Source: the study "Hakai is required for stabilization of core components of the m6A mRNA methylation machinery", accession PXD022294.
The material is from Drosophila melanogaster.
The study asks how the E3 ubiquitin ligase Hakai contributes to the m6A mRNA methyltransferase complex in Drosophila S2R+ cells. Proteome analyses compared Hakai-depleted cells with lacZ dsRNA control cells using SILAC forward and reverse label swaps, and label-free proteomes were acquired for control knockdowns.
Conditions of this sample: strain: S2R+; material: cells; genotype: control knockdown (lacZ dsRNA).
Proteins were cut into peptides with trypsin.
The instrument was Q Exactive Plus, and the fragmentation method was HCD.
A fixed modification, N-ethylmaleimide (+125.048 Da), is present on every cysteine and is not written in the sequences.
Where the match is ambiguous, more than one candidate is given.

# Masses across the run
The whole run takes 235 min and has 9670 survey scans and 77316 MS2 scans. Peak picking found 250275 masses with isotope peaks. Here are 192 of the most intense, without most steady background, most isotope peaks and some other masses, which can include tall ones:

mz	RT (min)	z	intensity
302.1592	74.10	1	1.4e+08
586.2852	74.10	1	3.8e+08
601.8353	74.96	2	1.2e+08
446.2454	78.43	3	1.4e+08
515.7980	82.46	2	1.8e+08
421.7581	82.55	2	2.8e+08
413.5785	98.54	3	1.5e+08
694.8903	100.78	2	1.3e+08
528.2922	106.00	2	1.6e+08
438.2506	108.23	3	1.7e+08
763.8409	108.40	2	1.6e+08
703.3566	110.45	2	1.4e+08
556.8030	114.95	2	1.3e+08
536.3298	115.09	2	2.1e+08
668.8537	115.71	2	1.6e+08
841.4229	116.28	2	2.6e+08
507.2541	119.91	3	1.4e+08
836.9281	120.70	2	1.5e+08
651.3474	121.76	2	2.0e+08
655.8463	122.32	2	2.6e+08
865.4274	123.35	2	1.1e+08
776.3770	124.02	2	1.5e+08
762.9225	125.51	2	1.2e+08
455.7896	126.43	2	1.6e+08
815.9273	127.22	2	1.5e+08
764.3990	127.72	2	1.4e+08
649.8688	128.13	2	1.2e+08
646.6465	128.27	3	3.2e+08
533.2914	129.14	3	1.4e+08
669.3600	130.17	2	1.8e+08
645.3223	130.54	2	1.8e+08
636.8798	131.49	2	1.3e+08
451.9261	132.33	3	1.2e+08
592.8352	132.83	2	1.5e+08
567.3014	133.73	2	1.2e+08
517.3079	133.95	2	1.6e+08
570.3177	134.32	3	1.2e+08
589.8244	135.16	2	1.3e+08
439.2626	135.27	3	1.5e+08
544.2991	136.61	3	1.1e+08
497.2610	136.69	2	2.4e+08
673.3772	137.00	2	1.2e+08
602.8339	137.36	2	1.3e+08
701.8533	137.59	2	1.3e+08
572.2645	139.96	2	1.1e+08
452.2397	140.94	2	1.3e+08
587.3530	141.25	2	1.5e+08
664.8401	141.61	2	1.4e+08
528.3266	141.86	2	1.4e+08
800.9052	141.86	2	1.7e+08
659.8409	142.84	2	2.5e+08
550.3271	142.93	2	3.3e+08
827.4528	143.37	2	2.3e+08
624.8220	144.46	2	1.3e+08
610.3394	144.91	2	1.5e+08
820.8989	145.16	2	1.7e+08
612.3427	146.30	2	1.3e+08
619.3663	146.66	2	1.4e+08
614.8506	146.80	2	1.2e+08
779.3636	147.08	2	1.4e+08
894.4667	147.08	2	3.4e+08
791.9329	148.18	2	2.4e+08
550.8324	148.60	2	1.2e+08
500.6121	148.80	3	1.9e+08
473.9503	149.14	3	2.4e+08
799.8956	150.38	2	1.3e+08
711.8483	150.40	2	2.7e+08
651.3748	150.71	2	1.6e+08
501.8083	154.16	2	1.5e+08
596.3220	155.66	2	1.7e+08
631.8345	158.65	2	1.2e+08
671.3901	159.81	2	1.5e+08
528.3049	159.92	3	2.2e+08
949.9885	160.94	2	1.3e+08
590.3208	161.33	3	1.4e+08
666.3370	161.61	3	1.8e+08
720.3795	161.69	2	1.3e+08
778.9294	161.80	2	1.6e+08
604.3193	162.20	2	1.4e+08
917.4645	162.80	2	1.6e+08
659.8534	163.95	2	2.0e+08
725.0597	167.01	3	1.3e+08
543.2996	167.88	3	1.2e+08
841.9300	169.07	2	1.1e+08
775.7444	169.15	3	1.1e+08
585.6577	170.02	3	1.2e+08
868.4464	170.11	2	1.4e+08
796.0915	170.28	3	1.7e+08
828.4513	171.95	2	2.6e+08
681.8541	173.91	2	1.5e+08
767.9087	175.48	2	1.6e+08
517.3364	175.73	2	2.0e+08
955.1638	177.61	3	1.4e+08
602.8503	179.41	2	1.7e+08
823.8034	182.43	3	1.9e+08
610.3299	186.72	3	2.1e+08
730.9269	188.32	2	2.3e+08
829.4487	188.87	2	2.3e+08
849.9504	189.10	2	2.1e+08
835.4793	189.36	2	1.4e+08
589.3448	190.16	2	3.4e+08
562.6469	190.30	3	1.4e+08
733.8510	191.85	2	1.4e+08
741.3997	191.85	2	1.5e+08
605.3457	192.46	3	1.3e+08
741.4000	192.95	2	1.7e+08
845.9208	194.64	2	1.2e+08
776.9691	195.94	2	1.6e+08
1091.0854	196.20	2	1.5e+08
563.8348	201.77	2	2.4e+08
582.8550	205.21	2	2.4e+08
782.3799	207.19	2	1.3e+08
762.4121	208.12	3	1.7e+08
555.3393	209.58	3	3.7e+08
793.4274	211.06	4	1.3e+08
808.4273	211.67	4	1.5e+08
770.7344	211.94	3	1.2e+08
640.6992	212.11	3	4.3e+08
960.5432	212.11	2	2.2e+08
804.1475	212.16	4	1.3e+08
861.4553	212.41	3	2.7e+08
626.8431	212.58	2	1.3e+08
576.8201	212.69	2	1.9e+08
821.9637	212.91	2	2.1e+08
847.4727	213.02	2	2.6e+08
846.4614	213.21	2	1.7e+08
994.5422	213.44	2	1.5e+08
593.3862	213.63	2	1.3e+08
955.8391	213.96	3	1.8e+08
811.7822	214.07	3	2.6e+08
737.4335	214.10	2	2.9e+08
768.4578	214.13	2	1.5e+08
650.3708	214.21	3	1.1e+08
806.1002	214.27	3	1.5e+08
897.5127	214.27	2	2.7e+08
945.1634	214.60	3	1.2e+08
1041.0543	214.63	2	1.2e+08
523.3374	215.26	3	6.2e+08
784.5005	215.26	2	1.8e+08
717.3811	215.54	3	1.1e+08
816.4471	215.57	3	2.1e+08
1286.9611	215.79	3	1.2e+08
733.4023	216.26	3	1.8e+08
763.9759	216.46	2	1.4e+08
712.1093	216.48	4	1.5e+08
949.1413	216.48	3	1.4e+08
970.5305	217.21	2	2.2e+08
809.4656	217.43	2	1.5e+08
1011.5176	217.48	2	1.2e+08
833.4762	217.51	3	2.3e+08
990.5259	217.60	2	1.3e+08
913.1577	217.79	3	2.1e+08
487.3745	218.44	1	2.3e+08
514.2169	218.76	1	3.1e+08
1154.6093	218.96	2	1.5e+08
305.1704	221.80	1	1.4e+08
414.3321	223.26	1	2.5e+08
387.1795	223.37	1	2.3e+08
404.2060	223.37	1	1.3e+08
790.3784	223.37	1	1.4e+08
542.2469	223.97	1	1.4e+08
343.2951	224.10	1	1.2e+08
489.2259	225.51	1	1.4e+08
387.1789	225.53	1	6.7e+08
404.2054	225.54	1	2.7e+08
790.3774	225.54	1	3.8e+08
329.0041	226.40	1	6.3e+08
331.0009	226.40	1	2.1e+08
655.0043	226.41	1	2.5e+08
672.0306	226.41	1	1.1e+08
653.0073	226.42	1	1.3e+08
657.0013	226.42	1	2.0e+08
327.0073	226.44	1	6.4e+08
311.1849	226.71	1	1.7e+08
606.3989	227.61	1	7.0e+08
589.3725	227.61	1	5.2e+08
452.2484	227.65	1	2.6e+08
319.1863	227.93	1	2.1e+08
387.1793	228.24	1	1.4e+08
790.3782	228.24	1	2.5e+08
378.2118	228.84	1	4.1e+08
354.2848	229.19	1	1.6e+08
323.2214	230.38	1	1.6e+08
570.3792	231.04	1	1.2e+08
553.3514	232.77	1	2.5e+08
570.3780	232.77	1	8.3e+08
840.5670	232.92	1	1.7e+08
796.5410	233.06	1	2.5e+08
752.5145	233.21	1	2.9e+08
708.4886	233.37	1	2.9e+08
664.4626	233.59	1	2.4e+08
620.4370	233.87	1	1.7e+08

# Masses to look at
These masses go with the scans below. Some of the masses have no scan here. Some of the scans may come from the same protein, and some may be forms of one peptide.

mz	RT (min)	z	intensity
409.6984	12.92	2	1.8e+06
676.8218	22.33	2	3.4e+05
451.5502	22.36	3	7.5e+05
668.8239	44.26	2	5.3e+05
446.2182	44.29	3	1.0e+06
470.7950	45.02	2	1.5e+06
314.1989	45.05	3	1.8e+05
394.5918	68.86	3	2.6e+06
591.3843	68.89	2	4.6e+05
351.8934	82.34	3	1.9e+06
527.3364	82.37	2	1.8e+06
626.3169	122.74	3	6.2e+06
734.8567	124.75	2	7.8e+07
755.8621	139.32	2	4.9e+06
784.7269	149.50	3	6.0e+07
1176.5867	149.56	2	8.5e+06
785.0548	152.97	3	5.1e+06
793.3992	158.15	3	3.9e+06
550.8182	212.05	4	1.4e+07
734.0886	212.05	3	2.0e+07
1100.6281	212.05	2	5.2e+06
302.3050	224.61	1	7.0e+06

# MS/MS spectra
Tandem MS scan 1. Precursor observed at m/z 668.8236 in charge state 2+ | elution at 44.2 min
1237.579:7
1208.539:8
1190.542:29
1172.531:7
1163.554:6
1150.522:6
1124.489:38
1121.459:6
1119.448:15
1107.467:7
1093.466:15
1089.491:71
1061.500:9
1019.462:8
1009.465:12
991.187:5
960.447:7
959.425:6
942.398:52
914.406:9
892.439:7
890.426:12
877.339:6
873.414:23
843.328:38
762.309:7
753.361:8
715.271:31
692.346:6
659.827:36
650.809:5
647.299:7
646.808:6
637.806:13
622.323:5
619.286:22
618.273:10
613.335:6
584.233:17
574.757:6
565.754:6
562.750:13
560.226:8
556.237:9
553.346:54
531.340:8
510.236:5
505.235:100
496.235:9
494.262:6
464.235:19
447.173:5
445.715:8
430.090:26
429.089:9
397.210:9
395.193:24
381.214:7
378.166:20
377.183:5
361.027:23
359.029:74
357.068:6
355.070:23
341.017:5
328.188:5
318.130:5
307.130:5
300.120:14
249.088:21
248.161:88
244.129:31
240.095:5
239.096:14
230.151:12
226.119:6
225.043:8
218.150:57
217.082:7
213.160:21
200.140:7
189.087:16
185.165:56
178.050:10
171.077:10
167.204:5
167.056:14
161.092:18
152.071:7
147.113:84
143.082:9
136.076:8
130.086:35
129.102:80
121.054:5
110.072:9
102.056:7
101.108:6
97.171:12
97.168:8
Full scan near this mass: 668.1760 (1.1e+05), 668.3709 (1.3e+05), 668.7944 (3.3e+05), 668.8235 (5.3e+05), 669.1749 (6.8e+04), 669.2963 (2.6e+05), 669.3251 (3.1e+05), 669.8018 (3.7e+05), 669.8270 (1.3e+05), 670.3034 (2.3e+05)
Candidate peptides:
* VIDERMESETK | 99%
Protein: Eukaryotic translation initiation factor 4G1, isoform B (eIF4G1, A8DZ29)
Peak assignments:
147.113  y1 +K
248.161  y2 +T
464.235  y4 +SE
1009.465  y8
505.235  y8 2+
1124.489  y9 +D
562.750  y9 2+
1237.579  y10 +I
619.286  y10 2+
213.160  b2 +VI
328.188  b3 +D
613.335  b5 +ER
873.414  b7 +ME
960.447  b8 +S
1089.491  b9 +E
1190.542  b10 +T
129.102  y1-H2O
130.086  y1-NH3
230.151  y2-H2O
496.235  y8-H2O 2+
1107.467  y9-NH3
1172.531  b10-H2O
185.165  a2
1061.500  a9
659.827  prec-H2O 2+
101.108  immonium K
102.056  immonium E
Looks chimeric with: TSEEHM(+15.99)QVYAK (2+), giving b2 189.087, y2 218.150, b3 318.130, y3 381.214, b4 447.173, b5 584.233, y7 892.439, b9 1121.459, y9 1150.522

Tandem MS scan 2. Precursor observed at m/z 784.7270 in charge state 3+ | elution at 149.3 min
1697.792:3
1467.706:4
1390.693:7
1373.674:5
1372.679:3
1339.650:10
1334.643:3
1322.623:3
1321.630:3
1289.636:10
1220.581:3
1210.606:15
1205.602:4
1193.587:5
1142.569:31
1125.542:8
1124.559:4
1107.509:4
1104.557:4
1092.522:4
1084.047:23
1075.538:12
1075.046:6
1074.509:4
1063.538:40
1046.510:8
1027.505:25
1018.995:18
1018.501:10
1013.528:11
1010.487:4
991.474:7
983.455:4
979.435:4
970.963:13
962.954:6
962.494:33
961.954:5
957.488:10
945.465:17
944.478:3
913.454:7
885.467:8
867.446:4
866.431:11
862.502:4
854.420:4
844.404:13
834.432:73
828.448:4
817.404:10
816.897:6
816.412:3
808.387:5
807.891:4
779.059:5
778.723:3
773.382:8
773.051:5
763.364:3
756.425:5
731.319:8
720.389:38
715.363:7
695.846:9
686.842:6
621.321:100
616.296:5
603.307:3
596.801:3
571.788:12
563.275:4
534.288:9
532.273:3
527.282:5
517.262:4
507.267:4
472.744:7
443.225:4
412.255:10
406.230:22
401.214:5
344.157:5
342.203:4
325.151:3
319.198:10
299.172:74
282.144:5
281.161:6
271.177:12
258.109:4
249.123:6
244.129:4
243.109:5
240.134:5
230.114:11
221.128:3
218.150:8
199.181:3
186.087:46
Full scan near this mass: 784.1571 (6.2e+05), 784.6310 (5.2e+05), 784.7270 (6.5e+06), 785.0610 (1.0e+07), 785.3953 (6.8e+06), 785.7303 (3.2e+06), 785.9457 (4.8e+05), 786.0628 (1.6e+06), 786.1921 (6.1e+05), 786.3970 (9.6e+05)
Candidate peptides:
* NALLDKTEQEFTQNVSQSTAK | 99%
Protein: Eukaryotic translation initiation factor 4G1, isoform B (eIF4G1, A8DZ29)
Peak assignments:
218.150  y2 +AK
319.198  y3 +T
406.230  y4 +S
534.288  y5 +Q
621.321  y6 +S
720.389  y7 +V
834.432  y8 +N
962.494  y9 +Q
1063.538  y10 +T
532.273  y10 2+
1210.606  y11 +F
1339.650  y12 +E
1467.706  y13 +Q
1697.792  y15 +TE
913.454  y16 2+ +K
970.963  y17 2+ +D
1027.505  y18 2+ +L
1084.047  y19 2+ +L
186.087  b2 +NA
299.172  b3 +L
412.255  b4 +L
527.282  b5 +D
756.425  b7 +KT
885.467  b8 +E
1013.528  b9 +Q
507.267  b9 2+
1142.569  b10 +E
571.788  b10 2+
1289.636  b11 +F
1390.693  b12 +T
695.846  b12 2+
816.897  b14 2+ +QN
866.431  b15 2+ +V
517.262  y5-NH3
603.307  y6-H2O
817.404  y8-NH3
944.478  y9-H2O
945.465  y9-NH3
472.744  y9-H2O 2+
1046.510  y10-NH3
1193.587  y11-NH3
596.801  y11-H2O 2+
1321.630  y12-H2O
1322.623  y12-NH3
961.954  y17-H2O 2+
1018.501  y18-H2O 2+
1018.995  y18-NH3 2+
1075.046  y19-H2O 2+
1075.538  y19-NH3 2+
281.161  b3-H2O
282.144  b3-NH3
1124.559  b10-H2O
1125.542  b10-NH3
563.275  b10-NH3 2+
1372.679  b12-H2O
686.842  b12-H2O 2+
807.891  b14-H2O 2+
808.387  b14-NH3 2+
271.177  a3
778.723  prec-H2O 3+
779.059  prec-NH3 3+
221.128  FT-CO internal
230.114  TQ internal
243.109  QN internal
244.129  DK internal
249.123  FT internal
258.109  EQ internal
342.203  LLD internal
344.157  TQN internal
443.225  TQNV internal
1373.674  b12-H2O iso1

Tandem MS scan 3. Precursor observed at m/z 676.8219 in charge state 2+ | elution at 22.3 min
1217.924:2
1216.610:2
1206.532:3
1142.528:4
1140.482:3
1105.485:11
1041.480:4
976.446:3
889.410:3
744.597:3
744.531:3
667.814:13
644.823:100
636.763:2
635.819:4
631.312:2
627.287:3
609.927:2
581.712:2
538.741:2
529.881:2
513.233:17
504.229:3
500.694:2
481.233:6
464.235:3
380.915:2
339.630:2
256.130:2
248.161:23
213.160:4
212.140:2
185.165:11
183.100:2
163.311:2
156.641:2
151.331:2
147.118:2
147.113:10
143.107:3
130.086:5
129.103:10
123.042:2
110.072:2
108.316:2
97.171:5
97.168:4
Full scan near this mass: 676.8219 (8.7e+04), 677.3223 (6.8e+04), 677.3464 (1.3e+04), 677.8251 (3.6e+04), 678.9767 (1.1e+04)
Relative to scan 1, this peptide measures about 16.00 Da heavier. Recurring here: that scan's b2, y1, y2 and y4. Moved by the same mass, divided by the ion's charge: that scan's b7 to 889.410, b8 to 976.446, b9 to 1105.485, b10 to 1206.532, y8 2+ to 513.233.
Candidate peptides:
* VIDERM(+15.99)ESETK | 99%
Protein: Eukaryotic translation initiation factor 4G1, isoform B (eIF4G1, A8DZ29)
Peak assignments:
147.113  y1 +K
248.161  y2 +T
464.235  y4 +SE
513.233  y8 2+
1140.482  y9 +D
627.287  y10 2+ +I
213.160  b2 +VI
889.410  b7
976.446  b8 +S
1105.485  b9 +E
1206.532  b10 +T
129.103  y1-H2O
130.086  y1-NH3
481.233  y8-CH4SO 2+
504.229  y8-H2O 2+
1041.480  b9-CH4SO
1142.528  b10-CH4SO
185.165  a2
644.823  prec-CH4SO 2+
667.814  prec-H2O 2+

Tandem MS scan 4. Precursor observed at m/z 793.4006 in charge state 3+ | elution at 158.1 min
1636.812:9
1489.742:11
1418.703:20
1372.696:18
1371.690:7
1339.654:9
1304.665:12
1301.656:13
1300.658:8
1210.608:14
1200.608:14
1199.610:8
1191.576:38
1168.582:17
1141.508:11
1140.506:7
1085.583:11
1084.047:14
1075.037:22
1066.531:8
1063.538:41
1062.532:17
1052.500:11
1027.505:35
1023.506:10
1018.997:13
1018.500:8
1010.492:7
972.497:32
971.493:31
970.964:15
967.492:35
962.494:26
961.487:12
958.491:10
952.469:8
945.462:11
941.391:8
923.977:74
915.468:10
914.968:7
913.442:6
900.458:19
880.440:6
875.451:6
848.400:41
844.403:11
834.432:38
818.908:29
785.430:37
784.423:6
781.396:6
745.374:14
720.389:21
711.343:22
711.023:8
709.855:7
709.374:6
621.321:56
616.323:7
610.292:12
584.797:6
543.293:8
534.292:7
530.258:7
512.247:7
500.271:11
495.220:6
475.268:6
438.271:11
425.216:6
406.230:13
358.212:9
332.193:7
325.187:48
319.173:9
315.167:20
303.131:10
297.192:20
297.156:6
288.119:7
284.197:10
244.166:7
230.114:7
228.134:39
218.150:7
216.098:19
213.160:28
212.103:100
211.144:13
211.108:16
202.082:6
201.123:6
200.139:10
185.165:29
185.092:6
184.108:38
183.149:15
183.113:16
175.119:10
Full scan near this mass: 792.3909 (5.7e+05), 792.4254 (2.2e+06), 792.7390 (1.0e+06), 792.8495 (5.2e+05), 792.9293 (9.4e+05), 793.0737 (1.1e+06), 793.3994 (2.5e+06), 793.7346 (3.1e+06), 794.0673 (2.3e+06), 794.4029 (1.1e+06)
Against scan 2, the neutral mass is about 26.02 Da heavier. Shared peaks include scan 2's y8, y9, y10, y11, y12, y17 2+, y18 2+ and y19 2+. Shifted by that mass, divided by the ion's charge: that scan's b2 to 212.103, b3 to 325.187, b4 to 438.271, b10 to 1168.582, b10 2+ to 584.797.
Candidate peptides:
* (+26.02)-NALLDKTEQEFTQNVSQSTAK | 90%
Protein: Eukaryotic translation initiation factor 4G1, isoform B (eIF4G1, A8DZ29)
Peak assignments:
218.150  y2 +AK
406.230  y4 +ST
534.292  y5 +Q
621.321  y6 +S
720.389  y7 +V
834.432  y8 +N
962.494  y9 +Q
1063.538  y10 +T
1210.608  y11 +F
1339.654  y12 +E
970.964  y17 2+
1027.505  y18 2+ +L
1084.047  y19 2+ +L
212.103  b2 +(+26.02)-NA
325.187  b3 +L
438.271  b4 +L
1168.582  b10
584.797  b10 2+
200.139  y2-H2O
201.123  y2-NH3
945.462  y9-NH3
1018.500  y18-H2O 2+
1018.997  y18-NH3 2+
1075.037  y19-H2O 2+
332.193  b6-H2O 2+
184.108  a2
297.192  a3
297.156  VSQ-H2O internal
303.131  SQS internal
315.167  VSQ internal

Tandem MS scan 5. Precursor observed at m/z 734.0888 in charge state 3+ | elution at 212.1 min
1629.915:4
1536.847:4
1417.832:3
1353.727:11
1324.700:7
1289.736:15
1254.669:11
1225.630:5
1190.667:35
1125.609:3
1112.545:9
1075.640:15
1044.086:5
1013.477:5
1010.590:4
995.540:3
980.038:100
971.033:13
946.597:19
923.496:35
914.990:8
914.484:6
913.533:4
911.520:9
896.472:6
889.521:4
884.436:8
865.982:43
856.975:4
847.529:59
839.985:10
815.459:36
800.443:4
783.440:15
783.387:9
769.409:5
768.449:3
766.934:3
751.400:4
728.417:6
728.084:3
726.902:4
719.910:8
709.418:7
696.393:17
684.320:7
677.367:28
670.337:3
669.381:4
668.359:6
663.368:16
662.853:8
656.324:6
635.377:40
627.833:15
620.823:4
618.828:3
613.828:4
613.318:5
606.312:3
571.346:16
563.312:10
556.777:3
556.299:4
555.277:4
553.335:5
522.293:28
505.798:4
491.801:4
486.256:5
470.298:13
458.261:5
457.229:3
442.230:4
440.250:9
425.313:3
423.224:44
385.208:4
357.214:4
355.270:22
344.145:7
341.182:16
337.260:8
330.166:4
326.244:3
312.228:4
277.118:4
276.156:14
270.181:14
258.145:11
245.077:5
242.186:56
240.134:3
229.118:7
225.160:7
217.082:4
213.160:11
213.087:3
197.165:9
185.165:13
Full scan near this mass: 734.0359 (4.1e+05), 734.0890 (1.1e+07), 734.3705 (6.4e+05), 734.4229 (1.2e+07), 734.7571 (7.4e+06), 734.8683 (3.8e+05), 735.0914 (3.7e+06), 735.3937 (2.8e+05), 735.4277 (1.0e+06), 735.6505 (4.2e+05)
Candidate peptides:
* LKIDTPDKVDEVIVLVFEK | 99%
Protein: Eukaryotic translation initiation factor 4G1, isoform B (eIF4G1, A8DZ29)
Peak assignments:
276.156  y2 +EK
423.224  y3 +F
522.293  y4 +V
635.377  y5 +L
847.529  y7 +IV
946.597  y8 +V
1075.640  y9 +E
1190.667  y10 +D
1289.736  y11 +V
1417.832  y12 +K
709.418  y12 2+
766.934  y13 2+ +D
1629.915  y14 +P
815.459  y14 2+
865.982  y15 2+ +T
923.496  y16 2+ +D
980.038  y17 2+ +I
1044.086  y18 2+ +K
696.393  y18 3+
242.186  b2 +LK
355.270  b3 +I
470.298  b4 +D
571.346  b5 +T
911.520  b8 +PDK
1010.590  b9 +V
505.798  b9 2+
1125.609  b10 +D
563.312  b10 2+
1254.669  b11 +E
627.833  b11 2+
1353.727  b12 +V
677.367  b12 2+
839.985  b15 2+ +IVL
889.521  b16 2+ +V
258.145  y2-H2O
856.975  y15-H2O 2+
914.484  y16-H2O 2+
914.990  y16-NH3 2+
971.033  y17-H2O 2+
225.160  b2-NH3
337.260  b3-H2O
553.335  b5-H2O
618.828  b11-H2O 2+
668.359  b12-H2O 2+
728.084  prec-H2O 3+
728.417  prec-NH3 3+
185.165  VI-CO internal
213.087  PD internal
213.160  VI internal
217.082  DT internal
229.118  ID internal
245.077  DE internal
277.118  FE internal
312.228  VIV internal
326.244  IVL internal
330.166  IDT internal
341.182  PDK internal
344.145  VDE internal
357.214  KID internal
425.313  VIVL internal
440.250  PDKV internal
442.230  TPDK internal
457.229  DEVI internal
458.261  KIDT internal
555.277  PDKVD internal
684.320  PDKVDE internal

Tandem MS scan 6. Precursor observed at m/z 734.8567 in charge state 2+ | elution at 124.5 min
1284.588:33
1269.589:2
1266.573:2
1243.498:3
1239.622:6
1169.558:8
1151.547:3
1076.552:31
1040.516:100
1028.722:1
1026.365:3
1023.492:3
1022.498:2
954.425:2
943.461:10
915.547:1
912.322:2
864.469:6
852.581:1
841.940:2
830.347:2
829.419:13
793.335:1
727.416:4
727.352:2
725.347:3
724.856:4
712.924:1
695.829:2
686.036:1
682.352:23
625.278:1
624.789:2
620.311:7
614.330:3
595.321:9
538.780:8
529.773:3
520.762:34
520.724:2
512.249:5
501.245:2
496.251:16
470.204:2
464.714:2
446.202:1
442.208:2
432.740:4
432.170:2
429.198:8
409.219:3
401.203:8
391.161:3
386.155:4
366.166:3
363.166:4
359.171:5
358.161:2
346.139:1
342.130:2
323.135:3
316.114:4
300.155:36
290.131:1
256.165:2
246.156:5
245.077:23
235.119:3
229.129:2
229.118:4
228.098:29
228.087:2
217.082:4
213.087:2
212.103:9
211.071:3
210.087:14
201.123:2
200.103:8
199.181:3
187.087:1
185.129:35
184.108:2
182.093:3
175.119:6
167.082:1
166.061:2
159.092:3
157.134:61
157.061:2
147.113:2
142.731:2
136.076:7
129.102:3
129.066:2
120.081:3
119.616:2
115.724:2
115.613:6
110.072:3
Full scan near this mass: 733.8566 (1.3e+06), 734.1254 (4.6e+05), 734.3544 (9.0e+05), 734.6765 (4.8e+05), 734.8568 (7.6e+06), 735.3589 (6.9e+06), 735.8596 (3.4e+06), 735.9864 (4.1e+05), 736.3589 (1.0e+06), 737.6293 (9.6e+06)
Candidate peptides:
* AIDEPNFSVSYAR | 99%
Protein: Eukaryotic translation initiation factor 4G1, isoform B (eIF4G1, A8DZ29)
Peak assignments:
175.119  y1 +R
246.156  y2 +A
409.219  y3 +Y
496.251  y4 +S
595.321  y5 +V
682.352  y6 +S
829.419  y7 +F
943.461  y8 +N
1040.516  y9 +P
520.762  y9 2+
1169.558  y10 +E
1284.588  y11 +D
185.129  b2 +AI
300.155  b3 +D
429.198  b4 +E
229.129  y2-NH3
1022.498  y9-H2O
1023.492  y9-NH3
512.249  y9-NH3 2+
1151.547  y10-H2O
1266.573  y11-H2O
157.134  a2
401.203  a4
184.108  PN-CO internal
201.123  ID-CO internal
212.103  PN internal
217.082  DE-CO internal
229.118  ID internal
245.077  DE internal
342.130  DEP internal
358.161  IDE internal
359.171  PNF internal
446.202  PNFS internal
120.081  immonium F
136.076  immonium Y

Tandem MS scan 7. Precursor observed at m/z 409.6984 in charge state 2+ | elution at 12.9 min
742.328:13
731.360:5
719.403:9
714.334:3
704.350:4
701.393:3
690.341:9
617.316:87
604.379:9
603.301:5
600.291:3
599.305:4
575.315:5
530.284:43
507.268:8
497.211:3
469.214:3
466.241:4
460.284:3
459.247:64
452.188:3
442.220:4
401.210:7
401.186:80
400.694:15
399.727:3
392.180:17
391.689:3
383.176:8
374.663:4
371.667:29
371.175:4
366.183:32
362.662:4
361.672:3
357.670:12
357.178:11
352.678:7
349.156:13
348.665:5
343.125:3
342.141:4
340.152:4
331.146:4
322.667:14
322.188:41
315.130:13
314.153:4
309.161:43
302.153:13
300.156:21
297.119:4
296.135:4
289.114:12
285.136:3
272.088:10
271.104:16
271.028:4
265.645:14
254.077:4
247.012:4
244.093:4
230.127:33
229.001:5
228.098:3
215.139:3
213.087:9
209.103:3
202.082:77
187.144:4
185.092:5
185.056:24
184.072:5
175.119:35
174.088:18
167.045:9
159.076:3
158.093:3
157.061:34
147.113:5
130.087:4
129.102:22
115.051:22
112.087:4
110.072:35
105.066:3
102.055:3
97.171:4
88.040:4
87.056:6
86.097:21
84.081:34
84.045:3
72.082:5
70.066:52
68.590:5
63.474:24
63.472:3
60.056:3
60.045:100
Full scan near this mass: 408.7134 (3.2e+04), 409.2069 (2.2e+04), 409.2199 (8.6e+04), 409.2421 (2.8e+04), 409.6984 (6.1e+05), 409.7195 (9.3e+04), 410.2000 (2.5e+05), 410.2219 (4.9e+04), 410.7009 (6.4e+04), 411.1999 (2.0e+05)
Candidate peptides:
* SNSAHFR | 99%
Protein: Eukaryotic translation initiation factor 4G1, isoform B (eIF4G1, A8DZ29)
Peak assignments:
175.119  y1 +R
322.188  y2 +F
459.247  y3 +H
530.284  y4 +A
265.645  y4 2+
617.316  y5 +S
309.161  y5 2+
731.360  y6 +N
366.183  y6 2+
202.082  b2 +SN
289.114  b3 +S
497.211  b5 +AH
158.093  y1-NH3
442.220  y3-NH3
599.305  y5-H2O
600.291  y5-NH3
300.156  y5-H2O 2+
714.334  y6-NH3
357.178  y6-H2O 2+
357.670  y6-NH3 2+
184.072  b2-H2O
185.056  b2-NH3
271.104  b3-H2O
272.088  b3-NH3
342.141  b4-H2O
343.125  b4-NH3
60.045  a1
174.088  a2
469.214  a5
400.694  prec-H2O 2+
401.186  prec-NH3 2+
159.076  SA internal
209.103  AH internal
285.136  HF internal
296.135  SAH internal
87.056  immonium N
110.072  immonium H
112.087  immonium R-NH3

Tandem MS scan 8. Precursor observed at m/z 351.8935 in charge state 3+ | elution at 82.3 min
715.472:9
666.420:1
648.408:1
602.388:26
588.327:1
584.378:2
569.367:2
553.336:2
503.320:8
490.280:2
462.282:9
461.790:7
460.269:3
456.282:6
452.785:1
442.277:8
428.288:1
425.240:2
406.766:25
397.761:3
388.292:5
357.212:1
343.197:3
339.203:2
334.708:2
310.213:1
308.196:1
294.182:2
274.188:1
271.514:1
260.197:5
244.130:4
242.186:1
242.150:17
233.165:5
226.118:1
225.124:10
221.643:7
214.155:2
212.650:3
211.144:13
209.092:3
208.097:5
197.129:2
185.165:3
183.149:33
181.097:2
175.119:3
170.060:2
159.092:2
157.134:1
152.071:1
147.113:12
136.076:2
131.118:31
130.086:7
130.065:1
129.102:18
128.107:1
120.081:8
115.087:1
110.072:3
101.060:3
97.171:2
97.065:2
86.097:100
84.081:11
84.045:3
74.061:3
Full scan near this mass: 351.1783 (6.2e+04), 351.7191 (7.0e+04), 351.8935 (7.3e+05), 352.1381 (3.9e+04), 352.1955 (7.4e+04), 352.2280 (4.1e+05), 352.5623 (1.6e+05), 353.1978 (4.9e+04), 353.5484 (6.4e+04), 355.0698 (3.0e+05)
Candidate peptides:
* LQPIVDKIK | 99%
Protein: Eukaryotic translation initiation factor 4G1, isoform B (eIF4G1, A8DZ29)
Peak assignments:
147.113  y1 +K
74.061  y1 2+
260.197  y2 +I
388.292  y3 +K
503.320  y4 +D
602.388  y5 +V
715.472  y6 +I
406.766  y7 2+ +P
271.514  y7 3+
242.150  b2 +LQ
339.203  b3 +P
129.102  y1-H2O
130.086  y1-NH3
242.186  y2-H2O
584.378  y5-H2O
397.761  y7-H2O 2+
461.790  y8-H2O 2+
462.282  y8-NH3 2+
225.124  b2-NH3
214.155  a2
183.149  PI-CO internal
211.144  PI internal
226.118  QP internal
244.130  DK internal
310.213  PIV internal
343.197  VDK internal
357.212  DKI internal
425.240  PIVD internal
456.282  IVDK internal
553.336  PIVDK internal
666.420  PIVDKI internal
84.045  immonium Q-NH3
84.081  immonium K-NH3
86.097  immonium L/I

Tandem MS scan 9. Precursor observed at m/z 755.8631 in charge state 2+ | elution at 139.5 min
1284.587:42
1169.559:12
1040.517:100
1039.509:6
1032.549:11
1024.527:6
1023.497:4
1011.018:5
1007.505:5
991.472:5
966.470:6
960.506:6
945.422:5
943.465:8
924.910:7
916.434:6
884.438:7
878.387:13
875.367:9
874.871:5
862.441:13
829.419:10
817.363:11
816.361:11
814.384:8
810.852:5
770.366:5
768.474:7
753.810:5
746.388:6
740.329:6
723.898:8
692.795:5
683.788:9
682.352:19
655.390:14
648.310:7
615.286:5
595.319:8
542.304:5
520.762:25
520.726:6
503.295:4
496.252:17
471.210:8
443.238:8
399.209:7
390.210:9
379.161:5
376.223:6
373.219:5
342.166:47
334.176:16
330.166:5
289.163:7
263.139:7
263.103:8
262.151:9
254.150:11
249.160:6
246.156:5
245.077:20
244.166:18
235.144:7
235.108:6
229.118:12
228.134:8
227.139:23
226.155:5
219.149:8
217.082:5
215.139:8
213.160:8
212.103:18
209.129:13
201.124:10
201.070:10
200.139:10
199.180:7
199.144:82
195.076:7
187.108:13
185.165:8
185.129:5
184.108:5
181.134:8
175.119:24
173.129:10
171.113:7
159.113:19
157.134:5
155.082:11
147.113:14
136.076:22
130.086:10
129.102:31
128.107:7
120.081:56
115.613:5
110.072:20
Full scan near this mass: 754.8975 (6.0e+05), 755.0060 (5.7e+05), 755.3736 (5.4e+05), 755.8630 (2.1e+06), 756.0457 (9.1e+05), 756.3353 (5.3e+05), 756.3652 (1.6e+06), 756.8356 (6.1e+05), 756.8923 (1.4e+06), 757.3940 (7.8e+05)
Against scan 6, this peptide measures about 42.01 Da heavier. Recurring here: scan 6's y5, y6, y7, y8, y9, y9 2+, y10 and y11. Shifted by that mass: that scan's b2 to 227.139, b3 to 342.166, b4 to 471.210.
Candidate peptides:
* (+42.01)-AIDEPNFSVSYAR | 80%
Protein: Eukaryotic translation initiation factor 4G1, isoform B (eIF4G1, A8DZ29), if the peptide is right
Peak assignments:
175.119  y1 +R
246.156  y2 +A
496.252  y4 +SY
595.319  y5 +V
682.352  y6 +S
829.419  y7 +F
943.465  y8 +N
1040.517  y9 +P
520.762  y9 2+
1169.559  y10 +E
1284.587  y11 +D
227.139  b2 +(+42.01)-AI
342.166  b3 +D
471.210  b4 +E
1023.497  y9-NH3
209.129  b2-H2O
199.144  a2
159.113  SV-CO internal
184.108  PN-CO internal
187.108  SV internal
201.124  ID-CO internal
212.103  PN internal
217.082  DE-CO internal
229.118  ID internal
235.108  FS internal
245.077  DE internal
334.176  FSV internal
120.081  immonium F
136.076  immonium Y

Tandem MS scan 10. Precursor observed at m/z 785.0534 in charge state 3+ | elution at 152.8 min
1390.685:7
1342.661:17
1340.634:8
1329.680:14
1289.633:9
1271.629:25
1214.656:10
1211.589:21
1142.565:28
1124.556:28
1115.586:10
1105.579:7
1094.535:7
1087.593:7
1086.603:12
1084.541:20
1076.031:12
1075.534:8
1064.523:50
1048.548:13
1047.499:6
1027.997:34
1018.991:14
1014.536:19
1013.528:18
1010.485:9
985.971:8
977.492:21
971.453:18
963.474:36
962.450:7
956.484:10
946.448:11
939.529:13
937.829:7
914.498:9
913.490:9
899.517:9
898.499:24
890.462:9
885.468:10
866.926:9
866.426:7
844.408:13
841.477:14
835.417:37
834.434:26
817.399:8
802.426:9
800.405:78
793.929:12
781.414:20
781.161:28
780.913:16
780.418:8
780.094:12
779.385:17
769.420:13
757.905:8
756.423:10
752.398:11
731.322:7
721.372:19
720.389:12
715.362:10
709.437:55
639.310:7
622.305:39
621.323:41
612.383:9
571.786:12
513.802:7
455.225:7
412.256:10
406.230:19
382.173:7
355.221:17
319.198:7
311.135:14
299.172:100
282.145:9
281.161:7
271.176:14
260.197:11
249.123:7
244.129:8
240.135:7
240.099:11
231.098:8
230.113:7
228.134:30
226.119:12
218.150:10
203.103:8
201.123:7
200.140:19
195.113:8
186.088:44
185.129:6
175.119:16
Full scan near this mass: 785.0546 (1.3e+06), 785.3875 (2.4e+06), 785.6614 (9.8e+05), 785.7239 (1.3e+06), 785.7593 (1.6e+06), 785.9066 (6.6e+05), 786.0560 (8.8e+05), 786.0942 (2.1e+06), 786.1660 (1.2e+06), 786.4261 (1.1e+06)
Compared with scan 2, this peptide measures about 0.98 Da heavier. Shared peaks include scan 2's b10, b10 2+, b11, b12, b15 2+, y2, y3 and y4. Shifted by that mass: that scan's y6 to 622.305, y7 to 721.372, y8 to 835.417, y9 to 963.474, y10 to 1064.523.
Candidate peptides:
* NALLDKTEQEFTQNVSQ(+0.98)STAK | 55%
* NALLDKTEQEFTQN(+0.98)VSQSTAK | 30%
* NALLDKTEQEFTQ(+0.98)NVSQSTAK | 10%
Protein: Eukaryotic translation initiation factor 4G1, isoform B (eIF4G1, A8DZ29)
Peak assignments (best match):
218.150  y2 +AK
319.198  y3 +T
406.230  y4 +S
622.305  y6 +SQ(+0.98)
721.372  y7 +V
835.417  y8 +N
963.474  y9 +Q
1064.523  y10 +T
1211.589  y11 +F
1340.634  y12 +E
971.453  y17 2+
1027.997  y18 2+ +L
1084.541  y19 2+ +L
186.088  b2 +NA
299.172  b3 +L
412.256  b4 +L
756.423  b7 +DKT
885.468  b8 +E
1013.528  b9 +Q
1142.565  b10 +E
571.786  b10 2+
1289.633  b11 +F
1390.685  b12 +T
866.426  b15 2+ +QNV
200.140  y2-H2O
201.123  y2-NH3
817.399  y8-H2O
946.448  y9-NH3
1047.499  y10-NH3
962.450  y17-H2O 2+
1018.991  y18-H2O 2+
1075.534  y19-H2O 2+
1076.031  y19-NH3 2+
281.161  b3-H2O
282.145  b3-NH3
1124.556  b10-H2O
1271.629  b11-H2O
271.176  a3
779.385  prec-NH3 3+
185.129  AL internal
203.103  TE-CO internal
230.113  TQ internal
231.098  TE internal
244.129  DK internal
249.123  FT internal
866.926  b15 2+ iso1
1014.536  b9 iso1

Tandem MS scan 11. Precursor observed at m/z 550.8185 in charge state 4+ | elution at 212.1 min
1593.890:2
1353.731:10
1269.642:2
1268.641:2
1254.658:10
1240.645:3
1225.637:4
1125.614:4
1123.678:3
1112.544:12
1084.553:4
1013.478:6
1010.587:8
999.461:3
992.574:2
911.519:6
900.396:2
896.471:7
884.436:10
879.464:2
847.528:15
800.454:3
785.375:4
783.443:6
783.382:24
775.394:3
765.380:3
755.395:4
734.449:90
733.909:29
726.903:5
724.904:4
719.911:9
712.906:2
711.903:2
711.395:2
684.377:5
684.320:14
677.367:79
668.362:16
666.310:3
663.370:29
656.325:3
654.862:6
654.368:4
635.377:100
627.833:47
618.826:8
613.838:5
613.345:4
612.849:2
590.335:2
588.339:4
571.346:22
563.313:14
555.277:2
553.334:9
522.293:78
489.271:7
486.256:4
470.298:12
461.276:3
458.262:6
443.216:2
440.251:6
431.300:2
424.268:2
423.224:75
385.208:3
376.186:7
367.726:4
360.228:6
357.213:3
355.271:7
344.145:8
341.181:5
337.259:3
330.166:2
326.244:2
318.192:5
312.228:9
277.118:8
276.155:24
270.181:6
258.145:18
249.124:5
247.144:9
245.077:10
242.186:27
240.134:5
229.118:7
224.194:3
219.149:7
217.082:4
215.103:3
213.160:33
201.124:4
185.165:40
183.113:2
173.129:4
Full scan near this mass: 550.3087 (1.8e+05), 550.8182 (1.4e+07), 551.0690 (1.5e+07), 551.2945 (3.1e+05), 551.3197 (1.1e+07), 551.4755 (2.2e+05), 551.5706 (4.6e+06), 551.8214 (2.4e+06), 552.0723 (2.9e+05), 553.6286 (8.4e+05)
The same neutral mass as scan 5, at another charge and at about the same time. Shared peaks include that scan's b11 2+, b12, b12 2+, y2, y3, y4, y5 and y7.
Candidate peptides:
* LKIDTPDKVDEVIVLVFEK | 99%
Protein: Eukaryotic translation initiation factor 4G1, isoform B (eIF4G1, A8DZ29)
Peak assignments:
276.155  y2 +EK
423.224  y3 +F
522.293  y4 +V
635.377  y5 +L
318.192  y5 2+
734.449  y6 +V
367.726  y6 2+
847.528  y7 +I
424.268  y7 2+
242.186  b2 +LK
355.271  b3 +I
470.298  b4 +D
571.346  b5 +T
911.519  b8 +PDK
1010.587  b9 +V
1125.614  b10 +D
563.313  b10 2+
1254.658  b11 +E
627.833  b11 2+
1353.731  b12 +V
677.367  b12 2+
733.909  b13 2+ +I
783.443  b14 2+ +V
258.145  y2-H2O
337.259  b3-H2O
553.334  b5-H2O
992.574  b9-H2O
618.826  b11-H2O 2+
668.362  b12-H2O 2+
724.904  b13-H2O 2+
185.165  VI-CO internal
201.124  ID-CO internal
213.160  VI internal
215.103  VD internal
217.082  DT internal
219.149  VF-CO internal
229.118  ID internal
245.077  DE internal
247.144  VF internal
249.124  FE-CO internal
277.118  FE internal
312.228  VIV internal
326.244  IVL internal
330.166  IDT internal
341.181  PDK internal
344.145  VDE internal
357.213  KID internal
360.228  LVF internal
376.186  VFE internal
440.251  PDKV internal
443.216  VDEV internal
458.262  KIDT internal
489.271  LVFE internal
555.277  PDKVD internal
684.320  PDKVDE internal

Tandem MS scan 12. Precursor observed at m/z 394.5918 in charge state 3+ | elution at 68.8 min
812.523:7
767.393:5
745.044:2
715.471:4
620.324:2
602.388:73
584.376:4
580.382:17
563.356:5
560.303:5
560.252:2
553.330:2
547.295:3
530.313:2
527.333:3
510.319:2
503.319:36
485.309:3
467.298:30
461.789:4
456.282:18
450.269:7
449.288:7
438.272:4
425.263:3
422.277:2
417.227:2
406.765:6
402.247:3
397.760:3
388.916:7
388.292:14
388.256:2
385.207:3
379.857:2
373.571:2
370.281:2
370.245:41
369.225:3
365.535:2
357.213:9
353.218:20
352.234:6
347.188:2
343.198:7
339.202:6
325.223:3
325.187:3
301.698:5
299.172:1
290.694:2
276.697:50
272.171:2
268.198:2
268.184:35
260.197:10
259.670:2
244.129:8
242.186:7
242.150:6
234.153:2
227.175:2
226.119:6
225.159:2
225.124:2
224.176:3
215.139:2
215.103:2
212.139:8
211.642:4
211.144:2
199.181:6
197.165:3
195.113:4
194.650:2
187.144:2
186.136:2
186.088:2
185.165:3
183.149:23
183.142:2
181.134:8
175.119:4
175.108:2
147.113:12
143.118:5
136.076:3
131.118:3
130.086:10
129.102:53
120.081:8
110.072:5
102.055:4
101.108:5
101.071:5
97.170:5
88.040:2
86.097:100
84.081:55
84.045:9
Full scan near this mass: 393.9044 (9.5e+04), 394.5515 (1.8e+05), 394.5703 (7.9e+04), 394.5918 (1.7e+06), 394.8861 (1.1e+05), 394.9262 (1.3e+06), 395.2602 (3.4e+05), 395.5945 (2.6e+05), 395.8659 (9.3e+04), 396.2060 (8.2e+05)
Against scan 8, this peptide measures about 128.09 Da heavier. Recurring here: scan 8's y1, y2, y3, y4, y5, y6 and y7 2+. Moved by the same mass: scan 8's b2 to 370.245 (b3 here), b3 to 467.298 (b4 here).
Candidate peptides:
* KLQPIVDKIK | 99%
Protein: Eukaryotic translation initiation factor 4G1, isoform B (eIF4G1, A8DZ29)
Peak assignments:
147.113  y1 +K
260.197  y2 +I
388.292  y3 +K
194.650  y3 2+
503.319  y4 +D
602.388  y5 +V
301.698  y5 2+
715.471  y6 +I
812.523  y7 +P
406.765  y7 2+
527.333  y9 2+ +LQ
242.186  b2 +KL
370.245  b3 +Q
467.298  b4 +P
234.153  b4 2+
580.382  b5 +I
290.694  b5 2+
461.789  b8 2+ +VDK
129.102  y1-H2O
130.086  y1-NH3
370.281  y3-H2O
186.136  y3-NH3 2+
485.309  y4-H2O
584.376  y5-H2O
397.760  y7-H2O 2+
224.176  b2-H2O
225.159  b2-NH3
352.234  b3-H2O
353.218  b3-NH3
449.288  b4-H2O
450.269  b4-NH3
563.356  b5-NH3
101.108  a1
388.916  prec-NH3 3+
183.149  PI-CO internal
211.144  PI internal
215.103  VD internal
226.119  QP internal
242.150  LQ internal
244.129  DK internal
339.202  LQP internal
343.198  VDK internal
357.213  DKI internal
438.272  QPIV internal
456.282  IVDK internal
84.045  immonium Q-NH3
84.081  immonium K-NH3
86.097  immonium L/I
88.040  immonium D
101.071  immonium Q

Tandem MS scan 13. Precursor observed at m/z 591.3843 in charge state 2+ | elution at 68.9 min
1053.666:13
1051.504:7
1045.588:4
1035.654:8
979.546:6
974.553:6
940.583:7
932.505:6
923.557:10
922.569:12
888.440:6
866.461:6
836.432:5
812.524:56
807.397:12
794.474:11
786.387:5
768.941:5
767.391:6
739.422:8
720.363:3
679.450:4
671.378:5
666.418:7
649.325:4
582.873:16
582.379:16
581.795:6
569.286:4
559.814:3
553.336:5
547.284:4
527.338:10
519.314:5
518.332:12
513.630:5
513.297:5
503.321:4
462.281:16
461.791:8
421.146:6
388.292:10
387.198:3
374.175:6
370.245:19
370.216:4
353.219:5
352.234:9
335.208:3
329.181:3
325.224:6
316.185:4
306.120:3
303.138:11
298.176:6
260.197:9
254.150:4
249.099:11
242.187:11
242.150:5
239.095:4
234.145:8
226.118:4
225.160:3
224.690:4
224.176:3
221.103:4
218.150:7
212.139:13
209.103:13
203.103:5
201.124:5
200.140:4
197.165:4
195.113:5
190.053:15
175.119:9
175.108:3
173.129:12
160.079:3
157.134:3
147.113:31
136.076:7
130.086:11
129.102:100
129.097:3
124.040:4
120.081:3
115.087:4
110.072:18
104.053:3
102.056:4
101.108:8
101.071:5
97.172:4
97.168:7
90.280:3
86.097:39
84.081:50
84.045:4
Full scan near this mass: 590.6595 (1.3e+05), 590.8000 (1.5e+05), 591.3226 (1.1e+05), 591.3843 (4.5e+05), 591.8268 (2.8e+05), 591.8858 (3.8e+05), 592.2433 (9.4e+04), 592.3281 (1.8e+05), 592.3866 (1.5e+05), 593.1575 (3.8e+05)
The same neutral mass as scan 12, at another charge and at about the same time. The peaks in common include that scan's b3, b8 2+, y1, y2, y3, y4, y7 and y9 2+.
Candidate peptides:
* KLQPIVDKIK | 99%
Protein: Eukaryotic translation initiation factor 4G1, isoform B (eIF4G1, A8DZ29)
Peak assignments:
147.113  y1 +K
260.197  y2 +I
388.292  y3 +K
503.321  y4 +D
812.524  y7 +PIV
940.583  y8 +Q
1053.666  y9 +L
527.338  y9 2+
242.187  b2 +KL
370.245  b3 +Q
679.450  b6 +PIV
794.474  b7 +D
922.569  b8 +K
461.791  b8 2+
1035.654  b9 +I
518.332  b9 2+
129.102  y1-H2O
130.086  y1-NH3
923.557  y8-NH3
462.281  y8-NH3 2+
224.176  b2-H2O
225.160  b2-NH3
352.234  b3-H2O
353.219  b3-NH3
101.108  a1
582.379  prec-H2O 2+
582.873  prec-NH3 2+
553.336  PIVDK internal
666.418  PIVDKI internal
84.045  immonium Q-NH3
84.081  immonium K-NH3
86.097  immonium L/I
101.071  immonium Q
Looks chimeric with: TTLVFSEKEK (2+), giving b2 203.103, b3 316.185, y6 767.391, y7 866.461, y8 979.546

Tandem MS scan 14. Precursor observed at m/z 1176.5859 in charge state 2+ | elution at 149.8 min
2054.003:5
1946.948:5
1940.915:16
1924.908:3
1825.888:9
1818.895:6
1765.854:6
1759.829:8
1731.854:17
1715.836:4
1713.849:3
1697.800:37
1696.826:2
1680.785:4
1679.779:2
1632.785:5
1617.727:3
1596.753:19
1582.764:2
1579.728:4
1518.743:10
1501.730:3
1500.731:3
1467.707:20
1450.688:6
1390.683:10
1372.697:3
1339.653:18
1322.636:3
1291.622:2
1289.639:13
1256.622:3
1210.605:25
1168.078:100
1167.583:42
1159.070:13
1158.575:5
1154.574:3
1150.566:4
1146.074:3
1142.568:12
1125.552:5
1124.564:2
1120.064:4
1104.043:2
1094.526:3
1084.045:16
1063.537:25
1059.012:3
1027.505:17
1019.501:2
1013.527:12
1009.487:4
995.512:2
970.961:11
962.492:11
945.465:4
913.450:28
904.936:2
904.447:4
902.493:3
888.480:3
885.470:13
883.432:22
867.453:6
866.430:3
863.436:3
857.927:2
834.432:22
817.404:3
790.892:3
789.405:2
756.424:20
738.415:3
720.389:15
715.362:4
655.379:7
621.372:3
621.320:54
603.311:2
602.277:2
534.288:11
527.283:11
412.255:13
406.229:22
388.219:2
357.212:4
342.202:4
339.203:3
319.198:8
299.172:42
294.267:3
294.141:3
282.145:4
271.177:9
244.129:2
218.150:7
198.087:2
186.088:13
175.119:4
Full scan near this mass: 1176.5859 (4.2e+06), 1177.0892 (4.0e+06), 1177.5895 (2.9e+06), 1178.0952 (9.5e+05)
Same neutral mass as scan 2, in a different charge state and at about the same time. Recurring here: scan 2's y11, y12, y13, y15, y16 2+, y17 2+, y18 2+ and y19 2+.
Candidate peptides:
* NALLDKTEQEFTQNVSQSTAK | 98%
Protein: Eukaryotic translation initiation factor 4G1, isoform B (eIF4G1, A8DZ29)
Peak assignments:
218.150  y2 +AK
319.198  y3 +T
406.229  y4 +S
534.288  y5 +Q
621.320  y6 +S
720.389  y7 +V
834.432  y8 +N
962.492  y9 +Q
1063.537  y10 +T
1210.605  y11 +F
1339.653  y12 +E
1467.707  y13 +Q
1596.753  y14 +E
1697.800  y15 +T
1825.888  y16 +K
913.450  y16 2+
1940.915  y17 +D
970.961  y17 2+
2054.003  y18 +L
1027.505  y18 2+
1084.045  y19 2+ +L
186.088  b2 +NA
299.172  b3 +L
412.255  b4 +L
527.283  b5 +D
655.379  b6 +K
756.424  b7 +T
885.470  b8 +E
1013.527  b9 +Q
1142.568  b10 +E
1289.639  b11 +F
1390.683  b12 +T
1518.743  b13 +Q
1632.785  b14 +N
1731.854  b15 +V
866.430  b15 2+
1818.895  b16 +S
1946.948  b17 +Q
388.219  y4-H2O
603.311  y6-H2O
817.404  y8-NH3
945.465  y9-NH3
1450.688  y13-NH3
1579.728  y14-NH3
1679.779  y15-H2O
1680.785  y15-NH3
904.447  y16-H2O 2+
904.936  y16-NH3 2+
282.145  b3-NH3
738.415  b7-H2O
867.453  b8-H2O
995.512  b9-H2O
1124.564  b10-H2O
1125.552  b10-NH3
1500.731  b13-H2O
1501.730  b13-NH3
1713.849  b15-H2O
1059.012  b19-H2O 2+
1094.526  b20-H2O 2+
271.177  a3
1167.583  prec-H2O 2+
1168.078  prec-NH3 2+
244.129  DK internal
342.202  LLD internal
357.212  LDK internal

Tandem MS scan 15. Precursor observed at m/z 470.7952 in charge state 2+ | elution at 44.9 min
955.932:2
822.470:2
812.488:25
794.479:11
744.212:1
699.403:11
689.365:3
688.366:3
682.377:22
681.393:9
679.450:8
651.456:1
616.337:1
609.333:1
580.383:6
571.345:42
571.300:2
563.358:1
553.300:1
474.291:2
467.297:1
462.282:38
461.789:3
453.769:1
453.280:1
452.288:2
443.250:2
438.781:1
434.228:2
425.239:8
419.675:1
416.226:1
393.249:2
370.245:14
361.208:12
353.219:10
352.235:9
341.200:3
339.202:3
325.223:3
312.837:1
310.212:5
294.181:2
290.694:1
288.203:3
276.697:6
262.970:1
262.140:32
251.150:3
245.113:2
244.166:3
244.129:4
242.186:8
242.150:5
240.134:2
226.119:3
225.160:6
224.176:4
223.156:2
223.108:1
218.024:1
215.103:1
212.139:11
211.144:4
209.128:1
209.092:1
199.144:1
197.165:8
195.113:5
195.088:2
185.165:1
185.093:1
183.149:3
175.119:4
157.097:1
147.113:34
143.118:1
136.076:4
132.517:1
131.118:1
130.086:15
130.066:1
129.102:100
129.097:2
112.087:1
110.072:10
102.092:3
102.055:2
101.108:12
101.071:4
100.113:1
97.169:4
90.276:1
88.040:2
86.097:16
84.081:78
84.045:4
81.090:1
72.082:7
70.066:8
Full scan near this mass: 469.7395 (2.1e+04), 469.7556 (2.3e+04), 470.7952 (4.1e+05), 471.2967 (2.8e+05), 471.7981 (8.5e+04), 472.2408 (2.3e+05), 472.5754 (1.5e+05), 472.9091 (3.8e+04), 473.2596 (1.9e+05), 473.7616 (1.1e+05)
Relative to scan 12, this peptide measures about 241.18 Da lighter. The peaks in common include scan 12's b2, b3, b4, b5, b5 2+ and y1. Moved by the same mass: scan 12's y4 to 262.140 (y2 here), y5 to 361.208 (y3 here), y6 to 474.291 (y4 here), y7 to 571.345 (y5 here).
Candidate peptides:
* KLQPIVDK | 99%
Protein: Eukaryotic translation initiation factor 4G1, isoform B (eIF4G1, A8DZ29)
Peak assignments:
147.113  y1 +K
262.140  y2 +D
361.208  y3 +V
474.291  y4 +I
571.345  y5 +P
699.403  y6 +Q
812.488  y7 +L
242.186  b2 +KL
370.245  b3 +Q
467.297  b4 +P
580.383  b5 +I
290.694  b5 2+
679.450  b6 +V
794.479  b7 +D
129.102  y1-H2O
130.086  y1-NH3
244.129  y2-H2O
245.113  y2-NH3
681.393  y6-H2O
682.377  y6-NH3
341.200  y6-H2O 2+
224.176  b2-H2O
225.160  b2-NH3
352.235  b3-H2O
353.219  b3-NH3
563.358  b5-NH3
101.108  a1
651.456  a6
461.789  prec-H2O 2+
462.282  prec-NH3 2+
183.149  PI-CO internal
211.144  PI internal
215.103  VD internal
226.119  QP internal
242.150  LQ internal
310.212  PIV internal
339.202  LQP internal
425.239  PIVD internal
452.288  LQPI internal
70.066  immonium P
72.082  immonium V
84.045  immonium Q-NH3
84.081  immonium K-NH3
86.097  immonium L/I
88.040  immonium D
101.071  immonium Q

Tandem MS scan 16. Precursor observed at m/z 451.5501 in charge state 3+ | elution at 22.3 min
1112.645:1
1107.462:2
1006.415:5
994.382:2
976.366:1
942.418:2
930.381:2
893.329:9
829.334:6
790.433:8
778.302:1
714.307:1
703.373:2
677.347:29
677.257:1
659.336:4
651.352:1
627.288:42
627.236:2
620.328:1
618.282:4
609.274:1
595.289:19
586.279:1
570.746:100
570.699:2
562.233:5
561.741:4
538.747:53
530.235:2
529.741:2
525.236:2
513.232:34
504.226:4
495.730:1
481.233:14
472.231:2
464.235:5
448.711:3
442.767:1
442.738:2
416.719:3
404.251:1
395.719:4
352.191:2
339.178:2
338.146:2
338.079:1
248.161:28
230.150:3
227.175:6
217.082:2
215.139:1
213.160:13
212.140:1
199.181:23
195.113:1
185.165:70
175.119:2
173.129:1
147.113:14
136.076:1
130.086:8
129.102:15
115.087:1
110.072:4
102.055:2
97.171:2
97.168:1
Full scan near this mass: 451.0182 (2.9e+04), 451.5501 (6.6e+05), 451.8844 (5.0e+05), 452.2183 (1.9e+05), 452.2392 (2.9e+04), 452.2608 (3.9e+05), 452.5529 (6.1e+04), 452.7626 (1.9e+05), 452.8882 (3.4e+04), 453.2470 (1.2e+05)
The same neutral mass as scan 3, at another charge and at about the same time. Recurring here: scan 3's b2, y1, y2, y4, y8 2+ and y10 2+.
Candidate peptides:
* VIDERM(+15.99)ESETK | 99%
Protein: Eukaryotic translation initiation factor 4G1, isoform B (eIF4G1, A8DZ29)
Peak assignments:
147.113  y1 +K
248.161  y2 +T
464.235  y4 +SE
448.711  y7 2+ +RM(+15.99)E
513.232  y8 2+ +E
570.746  y9 2+ +D
627.288  y10 2+ +I
213.160  b2 +VI
129.102  y1-H2O
130.086  y1-NH3
230.150  y2-H2O
481.233  y8-CH4SO 2+
504.226  y8-H2O 2+
538.747  y9-CH4SO 2+
561.741  y9-H2O 2+
562.233  y9-NH3 2+
595.289  y10-CH4SO 2+
618.282  y10-H2O 2+
185.165  a2
217.082  ES internal
102.055  immonium E
Looks chimeric with: LLGTDKEK (2+), giving b2 227.175, y3 404.251, y5 620.328, y6 677.347, y7 790.433

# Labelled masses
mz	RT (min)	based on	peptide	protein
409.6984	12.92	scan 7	SNSAHFR	eIF4G1
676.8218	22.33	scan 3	VIDERM(+15.99)ESETK	eIF4G1
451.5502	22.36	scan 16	VIDERM(+15.99)ESETK	eIF4G1
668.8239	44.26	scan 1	VIDERMESETK	eIF4G1
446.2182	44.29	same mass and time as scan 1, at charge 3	VIDERMESETK	eIF4G1
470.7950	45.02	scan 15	KLQPIVDK	eIF4G1
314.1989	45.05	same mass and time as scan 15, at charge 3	KLQPIVDK	eIF4G1
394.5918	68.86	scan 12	KLQPIVDKIK	eIF4G1
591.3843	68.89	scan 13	KLQPIVDKIK	eIF4G1
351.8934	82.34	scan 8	LQPIVDKIK	eIF4G1
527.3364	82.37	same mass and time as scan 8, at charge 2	LQPIVDKIK	eIF4G1
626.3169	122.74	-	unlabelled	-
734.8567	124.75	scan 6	AIDEPNFSVSYAR	eIF4G1
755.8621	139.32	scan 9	(+42.01)-AIDEPNFSVSYAR (uncertain)	eIF4G1, if the peptide is right
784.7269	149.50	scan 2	NALLDKTEQEFTQNVSQSTAK	eIF4G1
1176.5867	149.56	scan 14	NALLDKTEQEFTQNVSQSTAK	eIF4G1
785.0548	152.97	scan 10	NALLDKTEQEFTQNVSQ(+0.98)STAK (site uncertain)	eIF4G1
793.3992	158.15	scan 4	(+26.02)-NALLDKTEQEFTQNVSQSTAK	eIF4G1
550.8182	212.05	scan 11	LKIDTPDKVDEVIVLVFEK	eIF4G1
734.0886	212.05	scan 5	LKIDTPDKVDEVIVLVFEK	eIF4G1
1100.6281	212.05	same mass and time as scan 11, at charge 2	LKIDTPDKVDEVIVLVFEK	eIF4G1
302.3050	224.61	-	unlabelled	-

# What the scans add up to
- Scans 1, 2, 3, 4, 5, 6, 7, 8, 10, 11, 12, 13, 14, 15 and 16: 8 peptides of Eukaryotic translation initiation factor 4G1, isoform B (eIF4G1, A8DZ29). These scans cover residues 1028-1059, 1070-1108 and 1111-1120 of its 1919 residues. Scan 9 may belong here too.